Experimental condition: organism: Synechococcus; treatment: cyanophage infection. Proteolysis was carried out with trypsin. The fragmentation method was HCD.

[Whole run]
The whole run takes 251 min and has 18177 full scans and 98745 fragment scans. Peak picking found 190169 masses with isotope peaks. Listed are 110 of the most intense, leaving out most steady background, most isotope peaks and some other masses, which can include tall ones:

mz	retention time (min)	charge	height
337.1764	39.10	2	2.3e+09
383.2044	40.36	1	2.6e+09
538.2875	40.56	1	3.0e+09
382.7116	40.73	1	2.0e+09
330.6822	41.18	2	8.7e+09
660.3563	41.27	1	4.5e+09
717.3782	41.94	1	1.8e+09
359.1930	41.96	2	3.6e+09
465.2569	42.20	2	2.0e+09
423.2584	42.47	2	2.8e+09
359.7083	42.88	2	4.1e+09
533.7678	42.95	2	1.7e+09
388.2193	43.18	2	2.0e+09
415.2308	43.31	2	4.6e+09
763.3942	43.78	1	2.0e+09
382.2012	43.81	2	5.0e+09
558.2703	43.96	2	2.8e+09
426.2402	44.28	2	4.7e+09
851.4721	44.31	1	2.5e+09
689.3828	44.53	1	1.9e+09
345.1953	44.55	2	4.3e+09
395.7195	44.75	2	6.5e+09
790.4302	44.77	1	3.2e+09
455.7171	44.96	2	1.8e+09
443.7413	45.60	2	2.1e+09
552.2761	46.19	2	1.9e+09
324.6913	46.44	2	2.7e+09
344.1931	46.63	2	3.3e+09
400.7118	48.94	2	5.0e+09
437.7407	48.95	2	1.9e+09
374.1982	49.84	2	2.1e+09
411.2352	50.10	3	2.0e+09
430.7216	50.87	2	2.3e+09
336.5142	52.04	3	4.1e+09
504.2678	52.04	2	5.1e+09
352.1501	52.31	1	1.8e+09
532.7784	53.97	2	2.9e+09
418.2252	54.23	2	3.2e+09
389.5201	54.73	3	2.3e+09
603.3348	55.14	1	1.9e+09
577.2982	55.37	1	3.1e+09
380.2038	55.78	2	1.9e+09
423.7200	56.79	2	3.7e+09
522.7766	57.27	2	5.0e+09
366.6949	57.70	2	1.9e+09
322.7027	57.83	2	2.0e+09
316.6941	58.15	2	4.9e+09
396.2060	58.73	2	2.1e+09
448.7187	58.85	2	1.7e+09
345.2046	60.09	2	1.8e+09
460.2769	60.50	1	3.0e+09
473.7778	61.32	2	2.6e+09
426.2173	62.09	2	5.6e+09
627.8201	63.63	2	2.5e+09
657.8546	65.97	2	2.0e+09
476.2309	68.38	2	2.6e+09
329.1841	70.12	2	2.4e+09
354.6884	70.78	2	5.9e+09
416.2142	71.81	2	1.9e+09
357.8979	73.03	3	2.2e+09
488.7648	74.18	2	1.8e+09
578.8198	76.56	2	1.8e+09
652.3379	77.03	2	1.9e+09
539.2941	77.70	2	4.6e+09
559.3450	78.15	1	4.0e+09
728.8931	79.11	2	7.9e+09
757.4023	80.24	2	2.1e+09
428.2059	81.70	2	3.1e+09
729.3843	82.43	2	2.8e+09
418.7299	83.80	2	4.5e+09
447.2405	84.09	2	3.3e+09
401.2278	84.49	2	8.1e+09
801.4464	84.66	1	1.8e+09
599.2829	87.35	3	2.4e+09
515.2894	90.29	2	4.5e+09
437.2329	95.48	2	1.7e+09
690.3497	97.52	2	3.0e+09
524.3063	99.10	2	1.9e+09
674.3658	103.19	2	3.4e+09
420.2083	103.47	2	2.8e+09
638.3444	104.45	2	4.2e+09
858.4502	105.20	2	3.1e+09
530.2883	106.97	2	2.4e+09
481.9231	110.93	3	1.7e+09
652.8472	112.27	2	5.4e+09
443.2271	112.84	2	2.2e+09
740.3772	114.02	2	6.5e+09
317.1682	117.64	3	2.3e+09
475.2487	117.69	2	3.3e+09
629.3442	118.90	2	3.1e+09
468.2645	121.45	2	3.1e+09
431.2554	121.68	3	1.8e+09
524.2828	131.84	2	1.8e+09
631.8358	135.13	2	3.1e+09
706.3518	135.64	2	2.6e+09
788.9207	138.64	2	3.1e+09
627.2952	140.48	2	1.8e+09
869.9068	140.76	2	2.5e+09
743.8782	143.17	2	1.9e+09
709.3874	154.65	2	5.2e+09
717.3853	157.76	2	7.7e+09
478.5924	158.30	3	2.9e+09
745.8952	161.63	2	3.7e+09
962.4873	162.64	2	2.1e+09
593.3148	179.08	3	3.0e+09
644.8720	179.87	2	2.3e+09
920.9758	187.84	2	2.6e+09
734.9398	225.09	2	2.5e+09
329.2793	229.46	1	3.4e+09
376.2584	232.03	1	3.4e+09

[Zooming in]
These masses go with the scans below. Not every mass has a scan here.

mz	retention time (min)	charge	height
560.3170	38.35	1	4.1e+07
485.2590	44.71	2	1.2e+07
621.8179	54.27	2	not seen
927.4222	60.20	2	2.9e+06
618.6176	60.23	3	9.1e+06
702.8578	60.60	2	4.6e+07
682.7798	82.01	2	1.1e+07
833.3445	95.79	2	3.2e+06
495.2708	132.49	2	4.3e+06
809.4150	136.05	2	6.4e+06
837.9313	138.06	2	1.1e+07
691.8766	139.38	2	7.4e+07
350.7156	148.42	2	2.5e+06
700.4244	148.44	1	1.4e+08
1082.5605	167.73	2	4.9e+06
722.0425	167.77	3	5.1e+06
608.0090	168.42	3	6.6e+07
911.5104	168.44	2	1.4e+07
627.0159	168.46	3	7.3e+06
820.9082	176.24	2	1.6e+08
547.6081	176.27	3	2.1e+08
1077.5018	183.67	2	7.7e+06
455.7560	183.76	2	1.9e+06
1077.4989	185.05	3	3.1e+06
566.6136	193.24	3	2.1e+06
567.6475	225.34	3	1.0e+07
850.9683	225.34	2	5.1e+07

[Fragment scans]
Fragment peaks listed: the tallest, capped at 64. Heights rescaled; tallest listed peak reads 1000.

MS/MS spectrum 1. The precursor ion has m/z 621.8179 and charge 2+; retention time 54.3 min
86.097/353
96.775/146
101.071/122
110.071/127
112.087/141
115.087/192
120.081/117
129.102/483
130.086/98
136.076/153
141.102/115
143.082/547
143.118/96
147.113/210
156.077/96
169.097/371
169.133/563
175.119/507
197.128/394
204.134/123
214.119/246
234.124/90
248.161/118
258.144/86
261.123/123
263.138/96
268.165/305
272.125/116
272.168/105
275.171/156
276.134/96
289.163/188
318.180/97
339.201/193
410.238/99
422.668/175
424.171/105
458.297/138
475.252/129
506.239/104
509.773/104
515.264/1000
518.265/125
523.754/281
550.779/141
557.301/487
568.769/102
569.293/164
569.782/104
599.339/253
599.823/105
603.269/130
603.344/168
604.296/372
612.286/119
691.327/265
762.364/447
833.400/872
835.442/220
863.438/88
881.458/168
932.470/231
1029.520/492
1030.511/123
Marked peaks:
mz,ion
147.113,y1
275.171,y2
604.296,y5
691.327,y6
762.364,y7
833.400,y8
932.470,y9
1029.520,y10
515.264,y10 2+
550.779,y11 2+
143.082,b2
214.119,b3
410.238,b5
129.102,y1-H2O
130.086,y1-NH3
258.144,y2-NH3
115.087,a2
268.165,internal APV
339.201,internal AAPV
101.071,imm Q
Match: AAAPVAASAEEQK
Posterior probability: 0.99

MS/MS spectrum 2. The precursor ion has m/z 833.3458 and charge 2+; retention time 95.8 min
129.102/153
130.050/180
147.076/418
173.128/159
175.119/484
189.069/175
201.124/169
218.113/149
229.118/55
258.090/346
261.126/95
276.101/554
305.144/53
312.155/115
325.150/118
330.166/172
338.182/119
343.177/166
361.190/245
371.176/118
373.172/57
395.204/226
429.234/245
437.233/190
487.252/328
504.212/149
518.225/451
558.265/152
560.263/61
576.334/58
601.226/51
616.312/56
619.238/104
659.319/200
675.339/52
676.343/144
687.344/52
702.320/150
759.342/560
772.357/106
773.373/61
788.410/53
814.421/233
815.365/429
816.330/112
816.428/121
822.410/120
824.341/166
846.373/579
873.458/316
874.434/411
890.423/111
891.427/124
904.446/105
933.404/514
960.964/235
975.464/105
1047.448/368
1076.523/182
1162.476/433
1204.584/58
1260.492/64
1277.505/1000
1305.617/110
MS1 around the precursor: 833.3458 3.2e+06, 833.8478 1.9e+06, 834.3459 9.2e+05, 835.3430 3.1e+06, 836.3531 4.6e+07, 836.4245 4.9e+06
Marked peaks:
mz,ion
175.119,y1
338.182,y2
395.204,y3
558.265,y4
702.320,y6
759.342,y7
846.373,y8
933.404,y9
1047.448,y10
1162.476,y11
1277.505,y12
189.069,b2
276.101,b3
504.212,b5
619.238,b6
258.090,b3-H2O
371.176,b4-H2O
601.226,b6-H2O
824.341,prec-H2O 2+
173.128,internal SI-CO
201.124,internal SI
229.118,internal ID
373.172,internal GSID
Match: MGSIDDNSSGGSYGYR
Posterior probability: 0.99

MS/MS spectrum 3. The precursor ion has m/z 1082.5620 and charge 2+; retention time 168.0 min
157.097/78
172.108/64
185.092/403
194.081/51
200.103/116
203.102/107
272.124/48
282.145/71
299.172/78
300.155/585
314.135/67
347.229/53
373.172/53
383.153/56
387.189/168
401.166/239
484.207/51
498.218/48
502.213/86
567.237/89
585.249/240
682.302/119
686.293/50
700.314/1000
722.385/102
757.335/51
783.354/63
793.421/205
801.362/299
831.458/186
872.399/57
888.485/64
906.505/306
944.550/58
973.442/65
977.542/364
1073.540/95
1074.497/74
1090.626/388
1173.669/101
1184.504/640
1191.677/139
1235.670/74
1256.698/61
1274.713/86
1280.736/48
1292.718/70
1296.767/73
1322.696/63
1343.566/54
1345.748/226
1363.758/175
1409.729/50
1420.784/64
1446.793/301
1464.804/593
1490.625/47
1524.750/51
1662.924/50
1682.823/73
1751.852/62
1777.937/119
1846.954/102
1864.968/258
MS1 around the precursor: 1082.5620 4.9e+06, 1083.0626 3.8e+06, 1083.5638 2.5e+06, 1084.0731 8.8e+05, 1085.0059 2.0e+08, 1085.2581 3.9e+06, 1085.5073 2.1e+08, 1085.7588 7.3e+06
Marked peaks:
mz,ion
203.102,y2
300.155,y3
387.189,y4
502.213,y5
700.314,y7
801.362,y8
872.399,y9
973.442,y10
1074.497,y11
722.385,b7
793.421,b8
906.505,b9
977.542,b10
1090.626,b11
1191.677,b12
1292.718,b13
1363.758,b14
1464.804,b15
1662.924,b17
1777.937,b18
1864.968,b19
185.092,y2-H2O
282.145,y3-H2O
484.207,y5-H2O
585.249,y6-H2O
682.302,y7-H2O
783.354,y8-H2O
888.485,b9-H2O
1173.669,b12-H2O
1274.713,b13-H2O
1345.748,b14-H2O
1446.793,b15-H2O
1846.954,b19-H2O
272.124,internal SPS
314.135,internal PTD
401.166,internal PTDS
498.218,internal PTDSP
Match: LASEAIHALALTTATPTDSPSP
Posterior probability: 0.99

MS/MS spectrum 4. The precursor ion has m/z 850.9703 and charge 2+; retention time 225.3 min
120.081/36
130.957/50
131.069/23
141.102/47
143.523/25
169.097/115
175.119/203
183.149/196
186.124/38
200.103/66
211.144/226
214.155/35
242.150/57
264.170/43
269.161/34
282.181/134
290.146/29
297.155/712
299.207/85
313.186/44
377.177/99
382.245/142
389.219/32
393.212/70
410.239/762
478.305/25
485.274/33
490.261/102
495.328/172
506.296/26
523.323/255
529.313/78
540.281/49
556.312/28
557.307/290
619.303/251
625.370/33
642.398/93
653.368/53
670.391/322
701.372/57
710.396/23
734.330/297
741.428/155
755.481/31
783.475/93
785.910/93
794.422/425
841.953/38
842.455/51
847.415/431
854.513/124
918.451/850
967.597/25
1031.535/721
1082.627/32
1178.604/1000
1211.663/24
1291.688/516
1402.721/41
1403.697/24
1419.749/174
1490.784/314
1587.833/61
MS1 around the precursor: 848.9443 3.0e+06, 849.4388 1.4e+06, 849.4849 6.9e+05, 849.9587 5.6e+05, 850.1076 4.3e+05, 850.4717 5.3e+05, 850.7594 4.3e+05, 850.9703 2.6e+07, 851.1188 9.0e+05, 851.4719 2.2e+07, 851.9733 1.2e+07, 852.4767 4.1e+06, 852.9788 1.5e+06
Marked peaks:
mz,ion
175.119,y1
290.146,y2
377.177,y3
490.261,y4
619.303,y5
734.330,y6
847.415,y7
918.451,y8
1031.535,y9
1178.604,y10
1291.688,y11
1419.749,y12
1490.784,y13
1587.833,y14
794.422,y14 2+
211.144,b2
282.181,b3
410.239,b4
523.323,b5
670.391,b6
783.475,b7
854.513,b8
967.597,b9
1082.627,b10
1211.663,b11
1402.721,y12-NH3
701.372,y12-H2O 2+
785.910,y14-NH3 2+
264.170,b3-H2O
393.212,b4-NH3
506.296,b5-NH3
653.368,b6-NH3
183.149,a2
382.245,a4
495.328,a5
642.398,a6
755.481,a7
841.953,prec-H2O 2+
842.455,prec-NH3 2+
141.102,internal PA-CO
169.097,internal PA
200.103,internal AQ
214.155,internal QL-CO
242.150,internal QL
297.155,internal PAQ
313.186,internal AQL
389.219,internal QLF
557.307,internal PAQLF
120.081,imm F
Match: IPAQLFLALDELSDR
Posterior probability: 0.90

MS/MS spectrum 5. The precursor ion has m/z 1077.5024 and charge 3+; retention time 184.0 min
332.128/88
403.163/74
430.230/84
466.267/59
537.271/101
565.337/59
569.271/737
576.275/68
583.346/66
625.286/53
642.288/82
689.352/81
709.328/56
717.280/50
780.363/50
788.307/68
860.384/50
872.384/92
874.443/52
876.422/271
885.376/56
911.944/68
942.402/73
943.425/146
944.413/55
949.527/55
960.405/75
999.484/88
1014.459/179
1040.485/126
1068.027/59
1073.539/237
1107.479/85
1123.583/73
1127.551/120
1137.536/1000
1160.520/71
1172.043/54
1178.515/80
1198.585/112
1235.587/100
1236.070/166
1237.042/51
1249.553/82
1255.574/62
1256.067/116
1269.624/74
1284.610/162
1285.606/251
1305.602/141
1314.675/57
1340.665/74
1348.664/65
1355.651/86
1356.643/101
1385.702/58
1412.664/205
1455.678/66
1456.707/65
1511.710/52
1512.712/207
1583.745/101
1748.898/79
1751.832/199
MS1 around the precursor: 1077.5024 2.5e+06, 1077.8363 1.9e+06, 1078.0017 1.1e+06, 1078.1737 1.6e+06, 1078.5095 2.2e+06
Marked peaks:
mz,ion
780.363,y7
943.425,y8
1040.485,y9
1137.536,y10
569.271,y10 2+
1284.610,y11
1355.651,y12
1412.664,y13
1511.710,y14
403.163,b4
717.280,b7
960.405,b10
1107.479,b11
1178.515,b12
1249.553,b13
1073.539,y10-CH4SO
537.271,y10-CH4SO 2+
1127.551,y22-NH3 2+
1348.664,y27-NH3 2+
1456.707,y29-NH3 2+
942.402,b10-H2O
1160.520,b12-H2O
1285.606,y11 iso1
1356.643,y12 iso1
Match: GM[Oxidation]PTDQAATAFAAGQVDAVGAFPPYTGTAM[Oxidation]QR
Posterior probability: 0.90

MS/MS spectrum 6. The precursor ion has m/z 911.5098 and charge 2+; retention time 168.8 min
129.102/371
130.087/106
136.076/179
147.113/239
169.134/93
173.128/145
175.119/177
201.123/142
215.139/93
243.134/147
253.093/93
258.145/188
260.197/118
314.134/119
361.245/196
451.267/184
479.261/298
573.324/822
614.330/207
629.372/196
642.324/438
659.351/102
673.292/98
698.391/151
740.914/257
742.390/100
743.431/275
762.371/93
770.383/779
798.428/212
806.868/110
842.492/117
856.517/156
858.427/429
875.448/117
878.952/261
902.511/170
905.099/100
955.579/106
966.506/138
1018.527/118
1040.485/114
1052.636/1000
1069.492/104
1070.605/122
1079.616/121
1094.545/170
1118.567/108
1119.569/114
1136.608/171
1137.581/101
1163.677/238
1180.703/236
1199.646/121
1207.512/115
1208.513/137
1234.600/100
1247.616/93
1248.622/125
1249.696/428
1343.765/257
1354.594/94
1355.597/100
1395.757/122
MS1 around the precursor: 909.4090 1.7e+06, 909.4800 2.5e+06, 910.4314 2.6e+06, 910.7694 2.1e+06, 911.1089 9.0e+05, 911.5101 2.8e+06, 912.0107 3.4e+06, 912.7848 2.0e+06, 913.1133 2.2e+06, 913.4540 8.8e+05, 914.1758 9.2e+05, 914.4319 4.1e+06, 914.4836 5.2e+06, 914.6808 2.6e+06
Marked peaks:
mz,ion
147.113,y1
260.197,y2
361.245,y3
573.324,y5
743.431,y7
856.517,y8
955.579,y9
1052.636,y10
1180.703,y11
1343.765,y12
740.914,y13 2+
798.428,y14 2+
479.261,b4
642.324,b5
770.383,b6
966.506,b8
1136.608,b10
1249.696,b11
129.102,y1-H2O
130.087,y1-NH3
1163.677,y11-NH3
451.267,a4
614.330,a5
742.390,a6
902.511,prec-H2O 2+
215.139,internal TL
253.093,internal DH
314.134,internal PDT
136.076,imm Y
Match: ILDHYQPVLGLPDTLK
Posterior probability: 0.99

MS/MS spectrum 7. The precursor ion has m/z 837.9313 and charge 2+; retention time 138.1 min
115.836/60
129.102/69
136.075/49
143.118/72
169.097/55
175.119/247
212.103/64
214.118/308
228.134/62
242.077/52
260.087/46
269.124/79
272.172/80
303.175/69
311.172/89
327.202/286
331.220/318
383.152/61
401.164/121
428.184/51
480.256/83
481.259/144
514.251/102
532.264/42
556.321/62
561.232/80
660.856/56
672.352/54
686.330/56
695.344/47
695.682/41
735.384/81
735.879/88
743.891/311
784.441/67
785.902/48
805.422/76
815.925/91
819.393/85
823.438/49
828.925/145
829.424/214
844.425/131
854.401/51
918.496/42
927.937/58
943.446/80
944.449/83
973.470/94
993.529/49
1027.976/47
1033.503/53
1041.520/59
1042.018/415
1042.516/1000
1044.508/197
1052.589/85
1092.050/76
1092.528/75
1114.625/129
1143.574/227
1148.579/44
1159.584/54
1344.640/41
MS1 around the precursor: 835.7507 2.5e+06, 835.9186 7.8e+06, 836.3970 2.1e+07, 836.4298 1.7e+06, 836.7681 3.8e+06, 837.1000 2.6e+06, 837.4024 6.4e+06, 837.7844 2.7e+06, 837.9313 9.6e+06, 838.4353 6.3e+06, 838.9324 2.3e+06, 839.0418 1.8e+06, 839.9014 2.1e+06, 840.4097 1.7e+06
Marked peaks:
mz,ion
175.119,y1
303.175,y2
805.422,y8
918.496,y9
1114.625,y11
228.134,b2
561.232,b5
311.172,b3-CH4SO
143.118,a1
828.925,prec-H2O 2+
829.424,prec-NH3 2+
Match: [Carbamidomethyl]-LGM[Oxidation]ADPVLSLSGASQR
Posterior probability: 0.35
Other possibilities: another sequence or form, probability 0.65

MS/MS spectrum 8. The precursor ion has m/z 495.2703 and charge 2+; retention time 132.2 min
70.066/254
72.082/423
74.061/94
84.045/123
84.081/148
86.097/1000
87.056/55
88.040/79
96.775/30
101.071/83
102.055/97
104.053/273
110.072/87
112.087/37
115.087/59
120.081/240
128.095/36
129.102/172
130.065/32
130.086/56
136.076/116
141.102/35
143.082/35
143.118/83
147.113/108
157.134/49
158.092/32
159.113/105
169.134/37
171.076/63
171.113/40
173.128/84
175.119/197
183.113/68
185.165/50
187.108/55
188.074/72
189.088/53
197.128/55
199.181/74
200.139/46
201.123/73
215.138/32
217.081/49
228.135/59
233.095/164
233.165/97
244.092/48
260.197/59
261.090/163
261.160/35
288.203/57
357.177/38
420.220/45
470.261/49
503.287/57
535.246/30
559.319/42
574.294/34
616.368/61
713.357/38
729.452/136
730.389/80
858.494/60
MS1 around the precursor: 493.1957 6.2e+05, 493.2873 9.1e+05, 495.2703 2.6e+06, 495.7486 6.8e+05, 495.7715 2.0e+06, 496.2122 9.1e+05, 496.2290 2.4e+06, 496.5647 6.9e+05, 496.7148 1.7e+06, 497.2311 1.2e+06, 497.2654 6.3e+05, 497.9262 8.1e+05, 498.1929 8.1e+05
Marked peaks:
mz,ion
147.113,y1
260.197,y2
503.287,y4
616.368,y5
729.452,y6
858.494,y7
261.090,b2
129.102,y1-H2O
130.086,y1-NH3
233.095,a2
357.177,internal INE
470.261,internal ELIN
84.045,imm E-H2O
84.081,imm K-NH3
86.097,imm L/I
87.056,imm N
102.055,imm E
104.053,imm M
Match: MELINEIK
Posterior probability: 0.99

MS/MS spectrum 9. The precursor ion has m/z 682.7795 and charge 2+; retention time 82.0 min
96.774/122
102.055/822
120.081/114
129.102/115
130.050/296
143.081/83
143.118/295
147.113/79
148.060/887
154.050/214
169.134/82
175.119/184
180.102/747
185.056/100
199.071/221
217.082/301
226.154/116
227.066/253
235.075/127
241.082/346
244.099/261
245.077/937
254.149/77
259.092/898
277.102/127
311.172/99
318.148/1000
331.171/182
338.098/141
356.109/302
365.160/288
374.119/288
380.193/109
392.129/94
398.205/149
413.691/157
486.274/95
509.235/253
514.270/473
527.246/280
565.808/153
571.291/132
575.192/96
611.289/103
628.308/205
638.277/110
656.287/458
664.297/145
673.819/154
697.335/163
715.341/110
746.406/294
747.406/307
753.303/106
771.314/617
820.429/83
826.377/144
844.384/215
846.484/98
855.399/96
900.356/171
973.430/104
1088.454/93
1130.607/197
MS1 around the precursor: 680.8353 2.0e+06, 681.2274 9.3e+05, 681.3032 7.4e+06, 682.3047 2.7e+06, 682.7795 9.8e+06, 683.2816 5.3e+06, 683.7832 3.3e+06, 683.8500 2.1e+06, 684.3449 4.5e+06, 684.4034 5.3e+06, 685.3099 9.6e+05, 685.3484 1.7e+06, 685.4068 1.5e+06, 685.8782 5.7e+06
Marked peaks:
mz,ion
148.060,y1
277.102,y2
392.129,y3
318.148,b2
514.270,b4
571.291,b5
628.308,b6
715.341,b7
844.384,b8
973.430,b9
1088.454,b10
130.050,y1-H2O
259.092,y2-H2O
374.119,y3-H2O
254.149,b2-CH4SO
697.335,b7-H2O
826.377,b8-H2O
143.118,a1
486.274,a4
311.172,internal PVGG
398.205,internal PVGGS
527.246,internal PVGGSE
102.055,imm E
Match: [Carbamidomethyl]-LM[Oxidation]PVGGSEEDEE
Posterior probability: 0.85
Other possibilities: another sequence or form, probability 0.15

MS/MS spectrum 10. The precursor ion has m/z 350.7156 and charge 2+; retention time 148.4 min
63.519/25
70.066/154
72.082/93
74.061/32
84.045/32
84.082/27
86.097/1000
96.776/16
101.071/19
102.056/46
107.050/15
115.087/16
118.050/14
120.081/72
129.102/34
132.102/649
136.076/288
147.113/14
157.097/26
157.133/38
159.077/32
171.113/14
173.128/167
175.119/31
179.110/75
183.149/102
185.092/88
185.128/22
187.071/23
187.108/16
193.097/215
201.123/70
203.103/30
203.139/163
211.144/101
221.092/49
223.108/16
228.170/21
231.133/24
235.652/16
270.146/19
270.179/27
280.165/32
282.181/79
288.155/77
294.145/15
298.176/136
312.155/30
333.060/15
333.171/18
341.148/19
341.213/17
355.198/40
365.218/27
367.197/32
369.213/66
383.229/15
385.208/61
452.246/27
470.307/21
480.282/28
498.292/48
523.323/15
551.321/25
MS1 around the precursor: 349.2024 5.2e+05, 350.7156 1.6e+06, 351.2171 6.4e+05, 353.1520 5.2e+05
Marked peaks:
mz,ion
132.102,y1
203.139,y2
201.123,b2
288.155,b3
385.208,b4
498.292,b5
185.128,y2-H2O
270.146,b3-H2O
367.197,b4-H2O
480.282,b5-H2O
551.321,b6-H2O
74.061,a1
173.128,a2
157.097,internal SP-CO
183.149,internal PL-CO
185.092,internal SP
187.108,internal VS
211.144,internal PL
280.165,internal SPL-H2O
282.181,internal PLA
298.176,internal SPL
369.213,internal SPLA
70.066,imm P
72.082,imm V
86.097,imm L/I
Match: TVSPLAL
Posterior probability: 0.95

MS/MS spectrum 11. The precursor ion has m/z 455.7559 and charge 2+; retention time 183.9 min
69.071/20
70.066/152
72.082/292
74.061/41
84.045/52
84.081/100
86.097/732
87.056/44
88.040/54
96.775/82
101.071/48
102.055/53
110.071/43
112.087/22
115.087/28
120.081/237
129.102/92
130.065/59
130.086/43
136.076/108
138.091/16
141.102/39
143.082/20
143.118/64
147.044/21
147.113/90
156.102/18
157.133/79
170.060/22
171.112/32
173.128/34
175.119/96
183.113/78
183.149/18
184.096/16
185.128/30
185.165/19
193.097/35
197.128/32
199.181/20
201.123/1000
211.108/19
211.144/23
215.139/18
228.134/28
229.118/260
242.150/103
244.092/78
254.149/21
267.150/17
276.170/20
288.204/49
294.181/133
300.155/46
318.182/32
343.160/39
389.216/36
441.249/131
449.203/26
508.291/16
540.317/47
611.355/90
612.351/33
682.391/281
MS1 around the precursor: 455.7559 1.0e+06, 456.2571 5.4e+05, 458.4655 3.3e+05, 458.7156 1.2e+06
Marked peaks:
mz,ion
147.113,y1
294.181,y2
441.249,y3
540.317,y4
611.355,y5
682.391,y6
229.118,b2
300.155,b3
129.102,y1-H2O
130.086,y1-NH3
276.170,y2-H2O
211.108,b2-H2O
88.040,a1
201.123,a2
115.087,internal AA-CO
143.082,internal AA
143.118,internal AV-CO
157.133,internal LA-CO
171.112,internal AV
185.128,internal LA
242.150,internal AAV
318.182,internal AVF
389.216,internal AAVF
72.082,imm V
84.081,imm K-NH3
86.097,imm L/I
120.081,imm F
Match: DLAAVFFK
Posterior probability: 0.99

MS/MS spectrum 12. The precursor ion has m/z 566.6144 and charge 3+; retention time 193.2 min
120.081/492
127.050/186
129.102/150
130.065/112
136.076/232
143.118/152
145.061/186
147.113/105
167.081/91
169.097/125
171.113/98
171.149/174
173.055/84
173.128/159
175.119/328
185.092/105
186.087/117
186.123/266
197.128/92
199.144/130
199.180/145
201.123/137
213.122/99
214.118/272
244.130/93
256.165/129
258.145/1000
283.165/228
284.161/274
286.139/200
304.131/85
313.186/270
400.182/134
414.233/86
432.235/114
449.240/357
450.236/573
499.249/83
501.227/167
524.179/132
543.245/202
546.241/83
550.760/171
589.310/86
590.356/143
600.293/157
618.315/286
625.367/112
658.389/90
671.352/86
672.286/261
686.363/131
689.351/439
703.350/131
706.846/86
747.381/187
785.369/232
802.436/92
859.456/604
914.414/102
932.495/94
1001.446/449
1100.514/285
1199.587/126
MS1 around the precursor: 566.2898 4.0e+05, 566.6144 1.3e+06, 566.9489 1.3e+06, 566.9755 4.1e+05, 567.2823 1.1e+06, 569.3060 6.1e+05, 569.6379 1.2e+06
Marked peaks:
mz,ion
175.119,y1
543.245,y4
672.286,y5
785.369,y6
914.414,y7
1001.446,y8
501.227,y8 2+
1100.514,y9
550.760,y9 2+
1199.587,y10
600.293,y10 2+
706.846,y12 2+
173.055,b1
286.139,b2
400.182,b3
499.249,b4
145.061,a1
258.145,a2
313.186,internal NVV
Match: [Carbamidomethyl]-DLNVVVSELEAC[Carbamidomethyl]HR
Posterior probability: 0.60
Other possibilities: D[Carbamidomethyl]LNVVVSELEAC[Carbamidomethyl]HR, probability 0.30

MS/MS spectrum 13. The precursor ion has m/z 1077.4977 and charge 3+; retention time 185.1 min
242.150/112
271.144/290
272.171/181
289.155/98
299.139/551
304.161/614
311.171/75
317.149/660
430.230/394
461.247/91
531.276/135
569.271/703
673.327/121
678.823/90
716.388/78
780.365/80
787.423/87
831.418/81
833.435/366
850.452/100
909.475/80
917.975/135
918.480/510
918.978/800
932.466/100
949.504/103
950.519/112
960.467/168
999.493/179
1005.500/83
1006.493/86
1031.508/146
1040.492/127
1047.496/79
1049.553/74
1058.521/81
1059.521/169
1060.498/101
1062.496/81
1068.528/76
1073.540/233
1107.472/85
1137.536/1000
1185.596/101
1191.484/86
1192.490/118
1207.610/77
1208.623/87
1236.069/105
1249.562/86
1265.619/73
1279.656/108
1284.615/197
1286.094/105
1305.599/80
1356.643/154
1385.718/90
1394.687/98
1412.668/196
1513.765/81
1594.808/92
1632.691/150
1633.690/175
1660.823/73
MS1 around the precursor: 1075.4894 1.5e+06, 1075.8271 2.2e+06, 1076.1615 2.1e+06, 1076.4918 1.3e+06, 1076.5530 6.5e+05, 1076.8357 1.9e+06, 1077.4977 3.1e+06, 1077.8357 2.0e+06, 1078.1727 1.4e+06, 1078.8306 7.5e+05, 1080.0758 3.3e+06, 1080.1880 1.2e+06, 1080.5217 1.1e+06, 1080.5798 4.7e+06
Marked peaks:
mz,ion
780.365,y7
1040.492,y9
1137.536,y10
569.271,y10 2+
1284.615,y11
1412.668,y13
1062.496,y21 2+
1107.472,b11
1249.562,b13
1073.540,y10-CH4SO
Match: GM[Oxidation]PTDQAATAFAAGQVDAVGAFPPYTGTAM[Oxidation]QR
Posterior probability: 0.35
Other possibilities: another sequence or form, probability 0.65

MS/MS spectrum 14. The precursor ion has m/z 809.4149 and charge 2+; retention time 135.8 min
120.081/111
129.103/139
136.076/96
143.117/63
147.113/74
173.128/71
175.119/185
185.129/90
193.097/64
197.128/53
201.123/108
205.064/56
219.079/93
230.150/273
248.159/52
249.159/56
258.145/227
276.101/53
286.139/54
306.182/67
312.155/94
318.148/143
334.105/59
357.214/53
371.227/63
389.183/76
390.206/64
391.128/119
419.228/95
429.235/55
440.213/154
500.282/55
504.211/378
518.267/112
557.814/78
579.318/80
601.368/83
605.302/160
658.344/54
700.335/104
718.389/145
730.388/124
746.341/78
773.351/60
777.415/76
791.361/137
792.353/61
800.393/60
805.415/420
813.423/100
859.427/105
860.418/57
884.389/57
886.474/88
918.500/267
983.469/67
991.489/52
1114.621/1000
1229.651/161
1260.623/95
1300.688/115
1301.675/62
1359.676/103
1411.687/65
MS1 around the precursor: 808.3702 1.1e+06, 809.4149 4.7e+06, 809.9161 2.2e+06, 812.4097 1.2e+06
Marked peaks:
mz,ion
175.119,y1
390.206,y3
518.267,y5
605.302,y6
718.389,y7
805.415,y8
918.500,y9
1114.621,y11
557.814,y11 2+
1229.651,y12
1300.688,y13
318.148,b3
389.183,b4
504.211,b5
700.335,b7
813.423,b8
500.282,y10-H2O 2+
440.213,b5-CH4SO
143.117,a2
777.415,prec-CH4SO 2+
173.128,internal LS-CO
197.128,internal PV
201.123,internal LS
205.064,internal GM[Oxidation]
219.079,internal M[Oxidation]A
258.145,internal LSG
276.101,internal GM[Oxidation]A
312.155,internal DPV
334.105,internal M[Oxidation]AD
391.128,internal GM[Oxidation]AD
Match: LGM[Oxidation]ADPVLSLSGASQR
Posterior probability: 0.99

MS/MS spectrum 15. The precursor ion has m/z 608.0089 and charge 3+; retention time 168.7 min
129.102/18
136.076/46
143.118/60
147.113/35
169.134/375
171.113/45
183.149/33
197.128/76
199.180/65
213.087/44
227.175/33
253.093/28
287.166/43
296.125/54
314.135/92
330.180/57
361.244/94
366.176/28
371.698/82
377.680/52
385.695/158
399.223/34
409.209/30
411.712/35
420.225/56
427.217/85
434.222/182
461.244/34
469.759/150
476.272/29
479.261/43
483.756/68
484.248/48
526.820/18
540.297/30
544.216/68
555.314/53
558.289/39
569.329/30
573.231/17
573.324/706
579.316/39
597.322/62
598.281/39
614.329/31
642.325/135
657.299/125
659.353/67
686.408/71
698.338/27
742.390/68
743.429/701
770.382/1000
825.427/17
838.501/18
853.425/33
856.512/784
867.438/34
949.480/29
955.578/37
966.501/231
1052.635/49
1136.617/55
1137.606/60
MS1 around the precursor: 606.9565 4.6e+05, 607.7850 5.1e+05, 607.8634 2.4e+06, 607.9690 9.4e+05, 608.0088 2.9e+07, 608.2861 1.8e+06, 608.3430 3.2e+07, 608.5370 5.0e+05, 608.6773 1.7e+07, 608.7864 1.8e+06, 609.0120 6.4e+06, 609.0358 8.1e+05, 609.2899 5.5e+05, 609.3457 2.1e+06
The same neutral mass as scan 6, in a different charge state and at about the same time. The peaks in common include that scan's b10, y1, y3, y5, y7, y8, y9 and y10.
Marked peaks:
mz,ion
147.113,y1
361.244,y3
476.272,y4
573.324,y5
287.166,y5 2+
686.408,y6
743.429,y7
856.512,y8
955.578,y9
1052.635,y10
526.820,y10 2+
227.175,b2
479.261,b4
642.325,b5
770.382,b6
385.695,b6 2+
867.438,b7
434.222,b7 2+
966.501,b8
483.756,b8 2+
540.297,b9 2+
1136.617,b10
129.102,y1-H2O
555.314,y5-H2O
838.501,y8-H2O
949.480,b8-NH3
199.180,a2
614.329,a5
742.390,a6
143.118,internal LG-CO
169.134,internal PV-CO
171.113,internal LG
197.128,internal PV
213.087,internal PD
253.093,internal DH
296.125,internal PDT-H2O
314.135,internal PDT
366.176,internal LDH
427.217,internal LPDT
544.216,internal DHYQ
136.076,imm Y
Match: ILDHYQPVLGLPDTLK
Posterior probability: 0.99

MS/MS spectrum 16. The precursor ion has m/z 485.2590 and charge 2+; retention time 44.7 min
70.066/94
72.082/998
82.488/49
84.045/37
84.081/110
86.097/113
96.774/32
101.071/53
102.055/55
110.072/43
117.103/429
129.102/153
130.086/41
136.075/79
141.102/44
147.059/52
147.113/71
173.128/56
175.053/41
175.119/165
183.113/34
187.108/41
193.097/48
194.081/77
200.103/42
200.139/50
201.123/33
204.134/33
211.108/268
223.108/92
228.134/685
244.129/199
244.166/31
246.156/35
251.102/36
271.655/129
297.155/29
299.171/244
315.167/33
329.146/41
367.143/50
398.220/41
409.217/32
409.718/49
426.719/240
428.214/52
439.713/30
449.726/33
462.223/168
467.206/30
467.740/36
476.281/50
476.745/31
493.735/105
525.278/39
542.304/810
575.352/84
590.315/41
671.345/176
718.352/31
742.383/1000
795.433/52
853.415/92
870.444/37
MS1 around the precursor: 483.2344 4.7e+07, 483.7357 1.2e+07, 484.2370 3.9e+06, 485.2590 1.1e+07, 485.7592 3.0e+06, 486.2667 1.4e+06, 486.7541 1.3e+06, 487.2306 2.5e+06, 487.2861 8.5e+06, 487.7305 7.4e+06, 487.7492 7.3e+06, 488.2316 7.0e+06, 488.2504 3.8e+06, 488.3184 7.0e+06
Marked peaks:
mz,ion
175.119,y1
246.156,y2
542.304,y5
271.655,y5 2+
671.345,y6
742.383,y7
870.444,y8
228.134,b2
299.171,b3
428.214,b4
525.278,y5-NH3
853.415,y8-NH3
426.719,y8-H2O 2+
211.108,b2-NH3
200.139,a2
476.745,prec-NH3 2+
200.103,internal QA
297.155,internal PAQ
329.146,internal QAE
70.066,imm P
72.082,imm V
84.045,imm E-H2O
101.071,imm Q
102.055,imm E
Match: VQAEPAQAR
Posterior probability: 0.99

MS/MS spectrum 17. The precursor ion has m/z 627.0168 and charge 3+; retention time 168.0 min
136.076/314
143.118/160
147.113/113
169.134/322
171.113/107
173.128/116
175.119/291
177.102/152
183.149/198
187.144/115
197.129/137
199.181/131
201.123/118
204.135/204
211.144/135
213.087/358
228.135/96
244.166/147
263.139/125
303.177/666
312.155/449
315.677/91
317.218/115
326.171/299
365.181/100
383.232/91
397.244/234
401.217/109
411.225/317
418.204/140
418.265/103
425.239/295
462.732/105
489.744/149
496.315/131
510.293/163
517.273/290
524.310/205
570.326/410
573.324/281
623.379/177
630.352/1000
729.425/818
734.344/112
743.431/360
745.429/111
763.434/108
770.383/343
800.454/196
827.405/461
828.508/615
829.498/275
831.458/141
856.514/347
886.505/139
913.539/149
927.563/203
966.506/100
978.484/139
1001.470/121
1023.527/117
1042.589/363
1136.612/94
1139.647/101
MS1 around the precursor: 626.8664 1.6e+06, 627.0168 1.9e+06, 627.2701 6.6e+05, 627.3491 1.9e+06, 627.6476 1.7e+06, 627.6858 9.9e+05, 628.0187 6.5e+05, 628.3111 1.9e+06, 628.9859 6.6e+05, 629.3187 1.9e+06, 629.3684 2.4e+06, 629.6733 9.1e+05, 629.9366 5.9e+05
Marked peaks: none made
Match: unknown

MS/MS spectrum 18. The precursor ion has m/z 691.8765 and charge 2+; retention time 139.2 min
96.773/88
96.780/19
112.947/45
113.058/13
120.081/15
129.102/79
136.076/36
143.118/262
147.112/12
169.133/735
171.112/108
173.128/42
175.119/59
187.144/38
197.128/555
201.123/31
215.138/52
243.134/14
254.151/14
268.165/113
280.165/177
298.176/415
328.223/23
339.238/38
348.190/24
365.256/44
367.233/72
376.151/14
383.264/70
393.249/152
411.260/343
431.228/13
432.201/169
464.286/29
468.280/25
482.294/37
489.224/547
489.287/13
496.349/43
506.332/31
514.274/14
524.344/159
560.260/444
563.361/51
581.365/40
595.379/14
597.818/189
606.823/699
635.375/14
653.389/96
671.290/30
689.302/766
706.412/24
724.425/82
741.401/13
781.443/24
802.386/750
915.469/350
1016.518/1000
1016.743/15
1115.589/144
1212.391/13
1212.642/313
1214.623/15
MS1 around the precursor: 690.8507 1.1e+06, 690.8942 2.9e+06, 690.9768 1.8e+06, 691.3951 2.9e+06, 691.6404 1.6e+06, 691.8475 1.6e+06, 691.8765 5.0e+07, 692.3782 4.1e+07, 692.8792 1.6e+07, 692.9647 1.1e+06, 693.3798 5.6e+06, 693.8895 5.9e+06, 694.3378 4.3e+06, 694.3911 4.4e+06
Marked peaks:
mz,ion
175.119,y1
432.201,y3
489.224,y4
560.260,y5
689.302,y6
802.386,y7
915.469,y8
1016.518,y9
1115.589,y10
1212.642,y11
606.823,y11 2+
171.112,b2
268.165,b3
367.233,b4
468.280,b5
581.365,b6
671.290,y6-H2O
597.818,y11-H2O 2+
143.118,a2
339.238,a4
169.133,internal VP-CO
173.128,internal VT-CO
187.144,internal TL-CO
197.128,internal VP
201.123,internal VT
215.138,internal TL
243.134,internal IE
280.165,internal PVT-H2O
298.176,internal PVT
328.223,internal TLI
411.260,internal PVTL
524.344,internal PVTLI
653.389,internal PVTLIE
Match: AVPVTLIEAGPC[Carbamidomethyl]R
Posterior probability: 0.99

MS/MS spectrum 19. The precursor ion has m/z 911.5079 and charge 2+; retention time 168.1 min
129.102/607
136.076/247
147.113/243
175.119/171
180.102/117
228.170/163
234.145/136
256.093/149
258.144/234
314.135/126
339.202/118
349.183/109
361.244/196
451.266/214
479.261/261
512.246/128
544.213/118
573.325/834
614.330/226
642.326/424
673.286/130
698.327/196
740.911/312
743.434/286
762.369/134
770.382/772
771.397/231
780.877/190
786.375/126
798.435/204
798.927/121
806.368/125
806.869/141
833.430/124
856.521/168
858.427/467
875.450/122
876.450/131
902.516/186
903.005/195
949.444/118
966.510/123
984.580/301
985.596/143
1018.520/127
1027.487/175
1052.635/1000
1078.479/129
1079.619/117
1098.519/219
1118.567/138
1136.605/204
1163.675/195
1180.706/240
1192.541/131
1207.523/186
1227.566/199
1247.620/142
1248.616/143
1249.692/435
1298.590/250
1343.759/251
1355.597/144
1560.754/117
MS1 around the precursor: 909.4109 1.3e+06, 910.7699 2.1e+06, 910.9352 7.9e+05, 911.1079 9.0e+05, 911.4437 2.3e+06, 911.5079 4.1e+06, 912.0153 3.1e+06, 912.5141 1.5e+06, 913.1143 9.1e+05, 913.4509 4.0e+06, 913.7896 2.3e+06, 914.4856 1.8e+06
Same neutral mass as scan 15, at another charge. The peaks in common include scan 15's b8, b10, y1, y3, y5, y7, y8 and y10.
Marked peaks:
mz,ion
147.113,y1
361.244,y3
573.325,y5
743.434,y7
856.521,y8
1052.635,y10
1343.759,y12
740.911,y13 2+
479.261,b4
642.326,b5
770.382,b6
966.510,b8
1136.605,b10
1249.692,b11
129.102,y1-H2O
1163.675,y11-NH3
451.266,a4
614.330,a5
903.005,prec-NH3 2+
314.135,internal PDT
544.213,internal DHYQ
136.076,imm Y
Match: ILDHYQPVLGLPDTLK
Posterior probability: 0.99

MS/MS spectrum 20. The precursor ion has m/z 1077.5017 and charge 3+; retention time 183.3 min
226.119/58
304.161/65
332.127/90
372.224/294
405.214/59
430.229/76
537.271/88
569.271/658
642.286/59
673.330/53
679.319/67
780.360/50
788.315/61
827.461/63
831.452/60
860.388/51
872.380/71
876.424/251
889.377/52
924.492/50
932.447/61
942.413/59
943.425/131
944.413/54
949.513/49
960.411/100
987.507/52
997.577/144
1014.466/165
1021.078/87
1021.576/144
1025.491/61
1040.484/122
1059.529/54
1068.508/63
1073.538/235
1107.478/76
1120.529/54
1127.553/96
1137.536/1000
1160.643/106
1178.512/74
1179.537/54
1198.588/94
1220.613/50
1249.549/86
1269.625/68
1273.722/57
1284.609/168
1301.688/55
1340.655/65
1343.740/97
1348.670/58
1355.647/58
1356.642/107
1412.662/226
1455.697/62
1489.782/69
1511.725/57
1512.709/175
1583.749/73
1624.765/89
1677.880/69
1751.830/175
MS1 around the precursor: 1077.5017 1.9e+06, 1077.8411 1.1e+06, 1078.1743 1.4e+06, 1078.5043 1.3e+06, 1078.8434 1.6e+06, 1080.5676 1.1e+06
Same precursor as scan 5. The peaks in common include scan 5's y8, y9, y10, y10 2+, y11, y12, y13 and y14.
Marked peaks:
mz,ion
679.319,y6
780.360,y7
943.425,y8
1040.484,y9
1137.536,y10
569.271,y10 2+
1284.609,y11
1355.647,y12
1412.662,y13
1511.725,y14
788.315,b8
889.377,b9
960.411,b10
1107.478,b11
1178.512,b12
1249.549,b13
1073.538,y10-CH4SO
537.271,y10-CH4SO 2+
1220.613,y11-CH4SO
1348.670,y13-CH4SO
Match: GM[Oxidation]PTDQAATAFAAGQVDAVGAFPPYTGTAM[Oxidation]QR
Posterior probability: 0.90
Likely interfering peptide: IYQASTSELYGLVQEVPQK, 2+, precursor 1077.06. Ions: y3 372.224, b3 405.214, y7 827.461, y11 1273.722, y13 1489.782

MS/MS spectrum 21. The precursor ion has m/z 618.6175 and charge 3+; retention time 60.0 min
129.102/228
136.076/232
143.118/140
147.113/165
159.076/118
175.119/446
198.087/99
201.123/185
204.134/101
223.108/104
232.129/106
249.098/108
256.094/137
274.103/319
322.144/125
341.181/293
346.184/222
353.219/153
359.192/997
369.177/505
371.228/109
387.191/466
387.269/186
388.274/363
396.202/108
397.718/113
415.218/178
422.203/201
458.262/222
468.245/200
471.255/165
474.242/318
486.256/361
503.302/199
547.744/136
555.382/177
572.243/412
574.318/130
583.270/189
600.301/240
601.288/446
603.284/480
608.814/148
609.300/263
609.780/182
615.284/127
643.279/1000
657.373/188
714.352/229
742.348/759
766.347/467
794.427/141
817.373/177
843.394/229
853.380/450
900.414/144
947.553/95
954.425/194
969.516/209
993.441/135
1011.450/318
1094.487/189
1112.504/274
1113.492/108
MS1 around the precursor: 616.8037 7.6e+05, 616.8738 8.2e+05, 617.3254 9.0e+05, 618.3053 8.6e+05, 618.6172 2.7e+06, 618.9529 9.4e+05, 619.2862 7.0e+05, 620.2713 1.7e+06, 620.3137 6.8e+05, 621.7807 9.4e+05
Marked peaks:
mz,ion
175.119,y1
346.184,y3
474.242,y4
603.284,y5
766.347,y6
853.380,y7
954.425,y8
1011.450,y9
1112.504,y10
572.243,b5
643.279,b6
322.144,b6 2+
742.348,b7
843.394,b8
422.203,b8 2+
900.414,b9
993.441,y9-H2O
1094.487,y10-H2O
547.744,y10-H2O 2+
615.284,a6
714.352,a7
159.076,internal TG
201.123,internal VT
359.192,internal VTGT
136.076,imm Y
Match: RDDQGAVTGTSYEQGNR
Posterior probability: 0.99

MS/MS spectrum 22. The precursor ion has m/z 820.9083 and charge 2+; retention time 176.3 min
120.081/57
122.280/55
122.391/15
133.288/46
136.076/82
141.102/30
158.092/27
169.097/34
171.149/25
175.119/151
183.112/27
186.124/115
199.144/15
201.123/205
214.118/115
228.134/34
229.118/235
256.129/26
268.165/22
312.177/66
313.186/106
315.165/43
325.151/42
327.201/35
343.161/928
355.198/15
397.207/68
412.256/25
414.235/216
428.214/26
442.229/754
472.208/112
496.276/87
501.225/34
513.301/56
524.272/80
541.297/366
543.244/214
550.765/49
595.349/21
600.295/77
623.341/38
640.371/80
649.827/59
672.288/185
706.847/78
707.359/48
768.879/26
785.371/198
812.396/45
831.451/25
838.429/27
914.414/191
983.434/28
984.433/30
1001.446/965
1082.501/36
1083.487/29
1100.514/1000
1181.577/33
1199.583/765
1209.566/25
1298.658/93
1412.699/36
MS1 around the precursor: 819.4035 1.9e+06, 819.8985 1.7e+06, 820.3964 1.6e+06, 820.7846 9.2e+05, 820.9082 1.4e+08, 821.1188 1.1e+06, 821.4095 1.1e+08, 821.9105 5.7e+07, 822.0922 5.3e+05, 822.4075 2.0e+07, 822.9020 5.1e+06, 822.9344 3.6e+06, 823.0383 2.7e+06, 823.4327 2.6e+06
Marked peaks:
mz,ion
175.119,y1
312.177,y2
472.208,y3
543.244,y4
672.288,y5
785.371,y6
914.414,y7
1001.446,y8
501.225,y8 2+
1100.514,y9
550.765,y9 2+
1199.583,y10
600.295,y10 2+
1298.658,y11
649.827,y11 2+
1412.699,y12
706.847,y12 2+
229.118,b2
343.161,b3
442.229,b4
541.297,b5
640.371,b6
158.092,y1-NH3
983.434,y8-H2O
1082.501,y9-H2O
1083.487,y9-NH3
1181.577,y10-H2O
325.151,b3-H2O
524.272,b5-NH3
623.341,b6-NH3
838.429,b8-H2O
201.123,a2
315.165,a3
414.235,a4
513.301,a5
812.396,prec-NH3 2+
171.149,internal VV-CO
186.124,internal NV-CO
199.144,internal VV
214.118,internal NV
228.134,internal LN
313.186,internal NVV
327.201,internal LNV
412.256,internal NVVV
984.433,y8-H2O iso1
Match: DLNVVVSELEAC[Carbamidomethyl]HR
Posterior probability: 0.99

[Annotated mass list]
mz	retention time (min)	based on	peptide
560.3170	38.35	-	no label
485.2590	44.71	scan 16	VQAEPAQAR
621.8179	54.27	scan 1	AAAPVAASAEEQK
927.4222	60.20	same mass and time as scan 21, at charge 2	RDDQGAVTGTSYEQGNR
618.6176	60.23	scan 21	RDDQGAVTGTSYEQGNR
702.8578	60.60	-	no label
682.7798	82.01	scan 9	[Carbamidomethyl]-LM[Oxidation]PVGGSEEDEE
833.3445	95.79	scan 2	MGSIDDNSSGGSYGYR
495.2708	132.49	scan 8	MELINEIK
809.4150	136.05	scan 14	LGM[Oxidation]ADPVLSLSGASQR
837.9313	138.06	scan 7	[Carbamidomethyl]-LGM[Oxidation]ADPVLSLSGASQR (only a guess)
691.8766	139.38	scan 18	AVPVTLIEAGPC[Carbamidomethyl]R
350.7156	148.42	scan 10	TVSPLAL
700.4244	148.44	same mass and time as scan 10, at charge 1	TVSPLAL
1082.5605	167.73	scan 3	LASEAIHALALTTATPTDSPSP
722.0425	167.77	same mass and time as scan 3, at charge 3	LASEAIHALALTTATPTDSPSP
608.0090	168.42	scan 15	ILDHYQPVLGLPDTLK
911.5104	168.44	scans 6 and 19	ILDHYQPVLGLPDTLK
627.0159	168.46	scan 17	no label
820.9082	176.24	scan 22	DLNVVVSELEAC[Carbamidomethyl]HR
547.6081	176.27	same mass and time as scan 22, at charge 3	DLNVVVSELEAC[Carbamidomethyl]HR
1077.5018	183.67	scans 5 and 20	GM[Oxidation]PTDQAATAFAAGQVDAVGAFPPYTGTAM[Oxidation]QR
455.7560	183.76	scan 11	DLAAVFFK
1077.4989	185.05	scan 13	GM[Oxidation]PTDQAATAFAAGQVDAVGAFPPYTGTAM[Oxidation]QR (only a guess)
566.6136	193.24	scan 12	[Carbamidomethyl]-DLNVVVSELEAC[Carbamidomethyl]HR (site uncertain)
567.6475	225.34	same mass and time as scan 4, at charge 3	IPAQLFLALDELSDR
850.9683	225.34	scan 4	IPAQLFLALDELSDR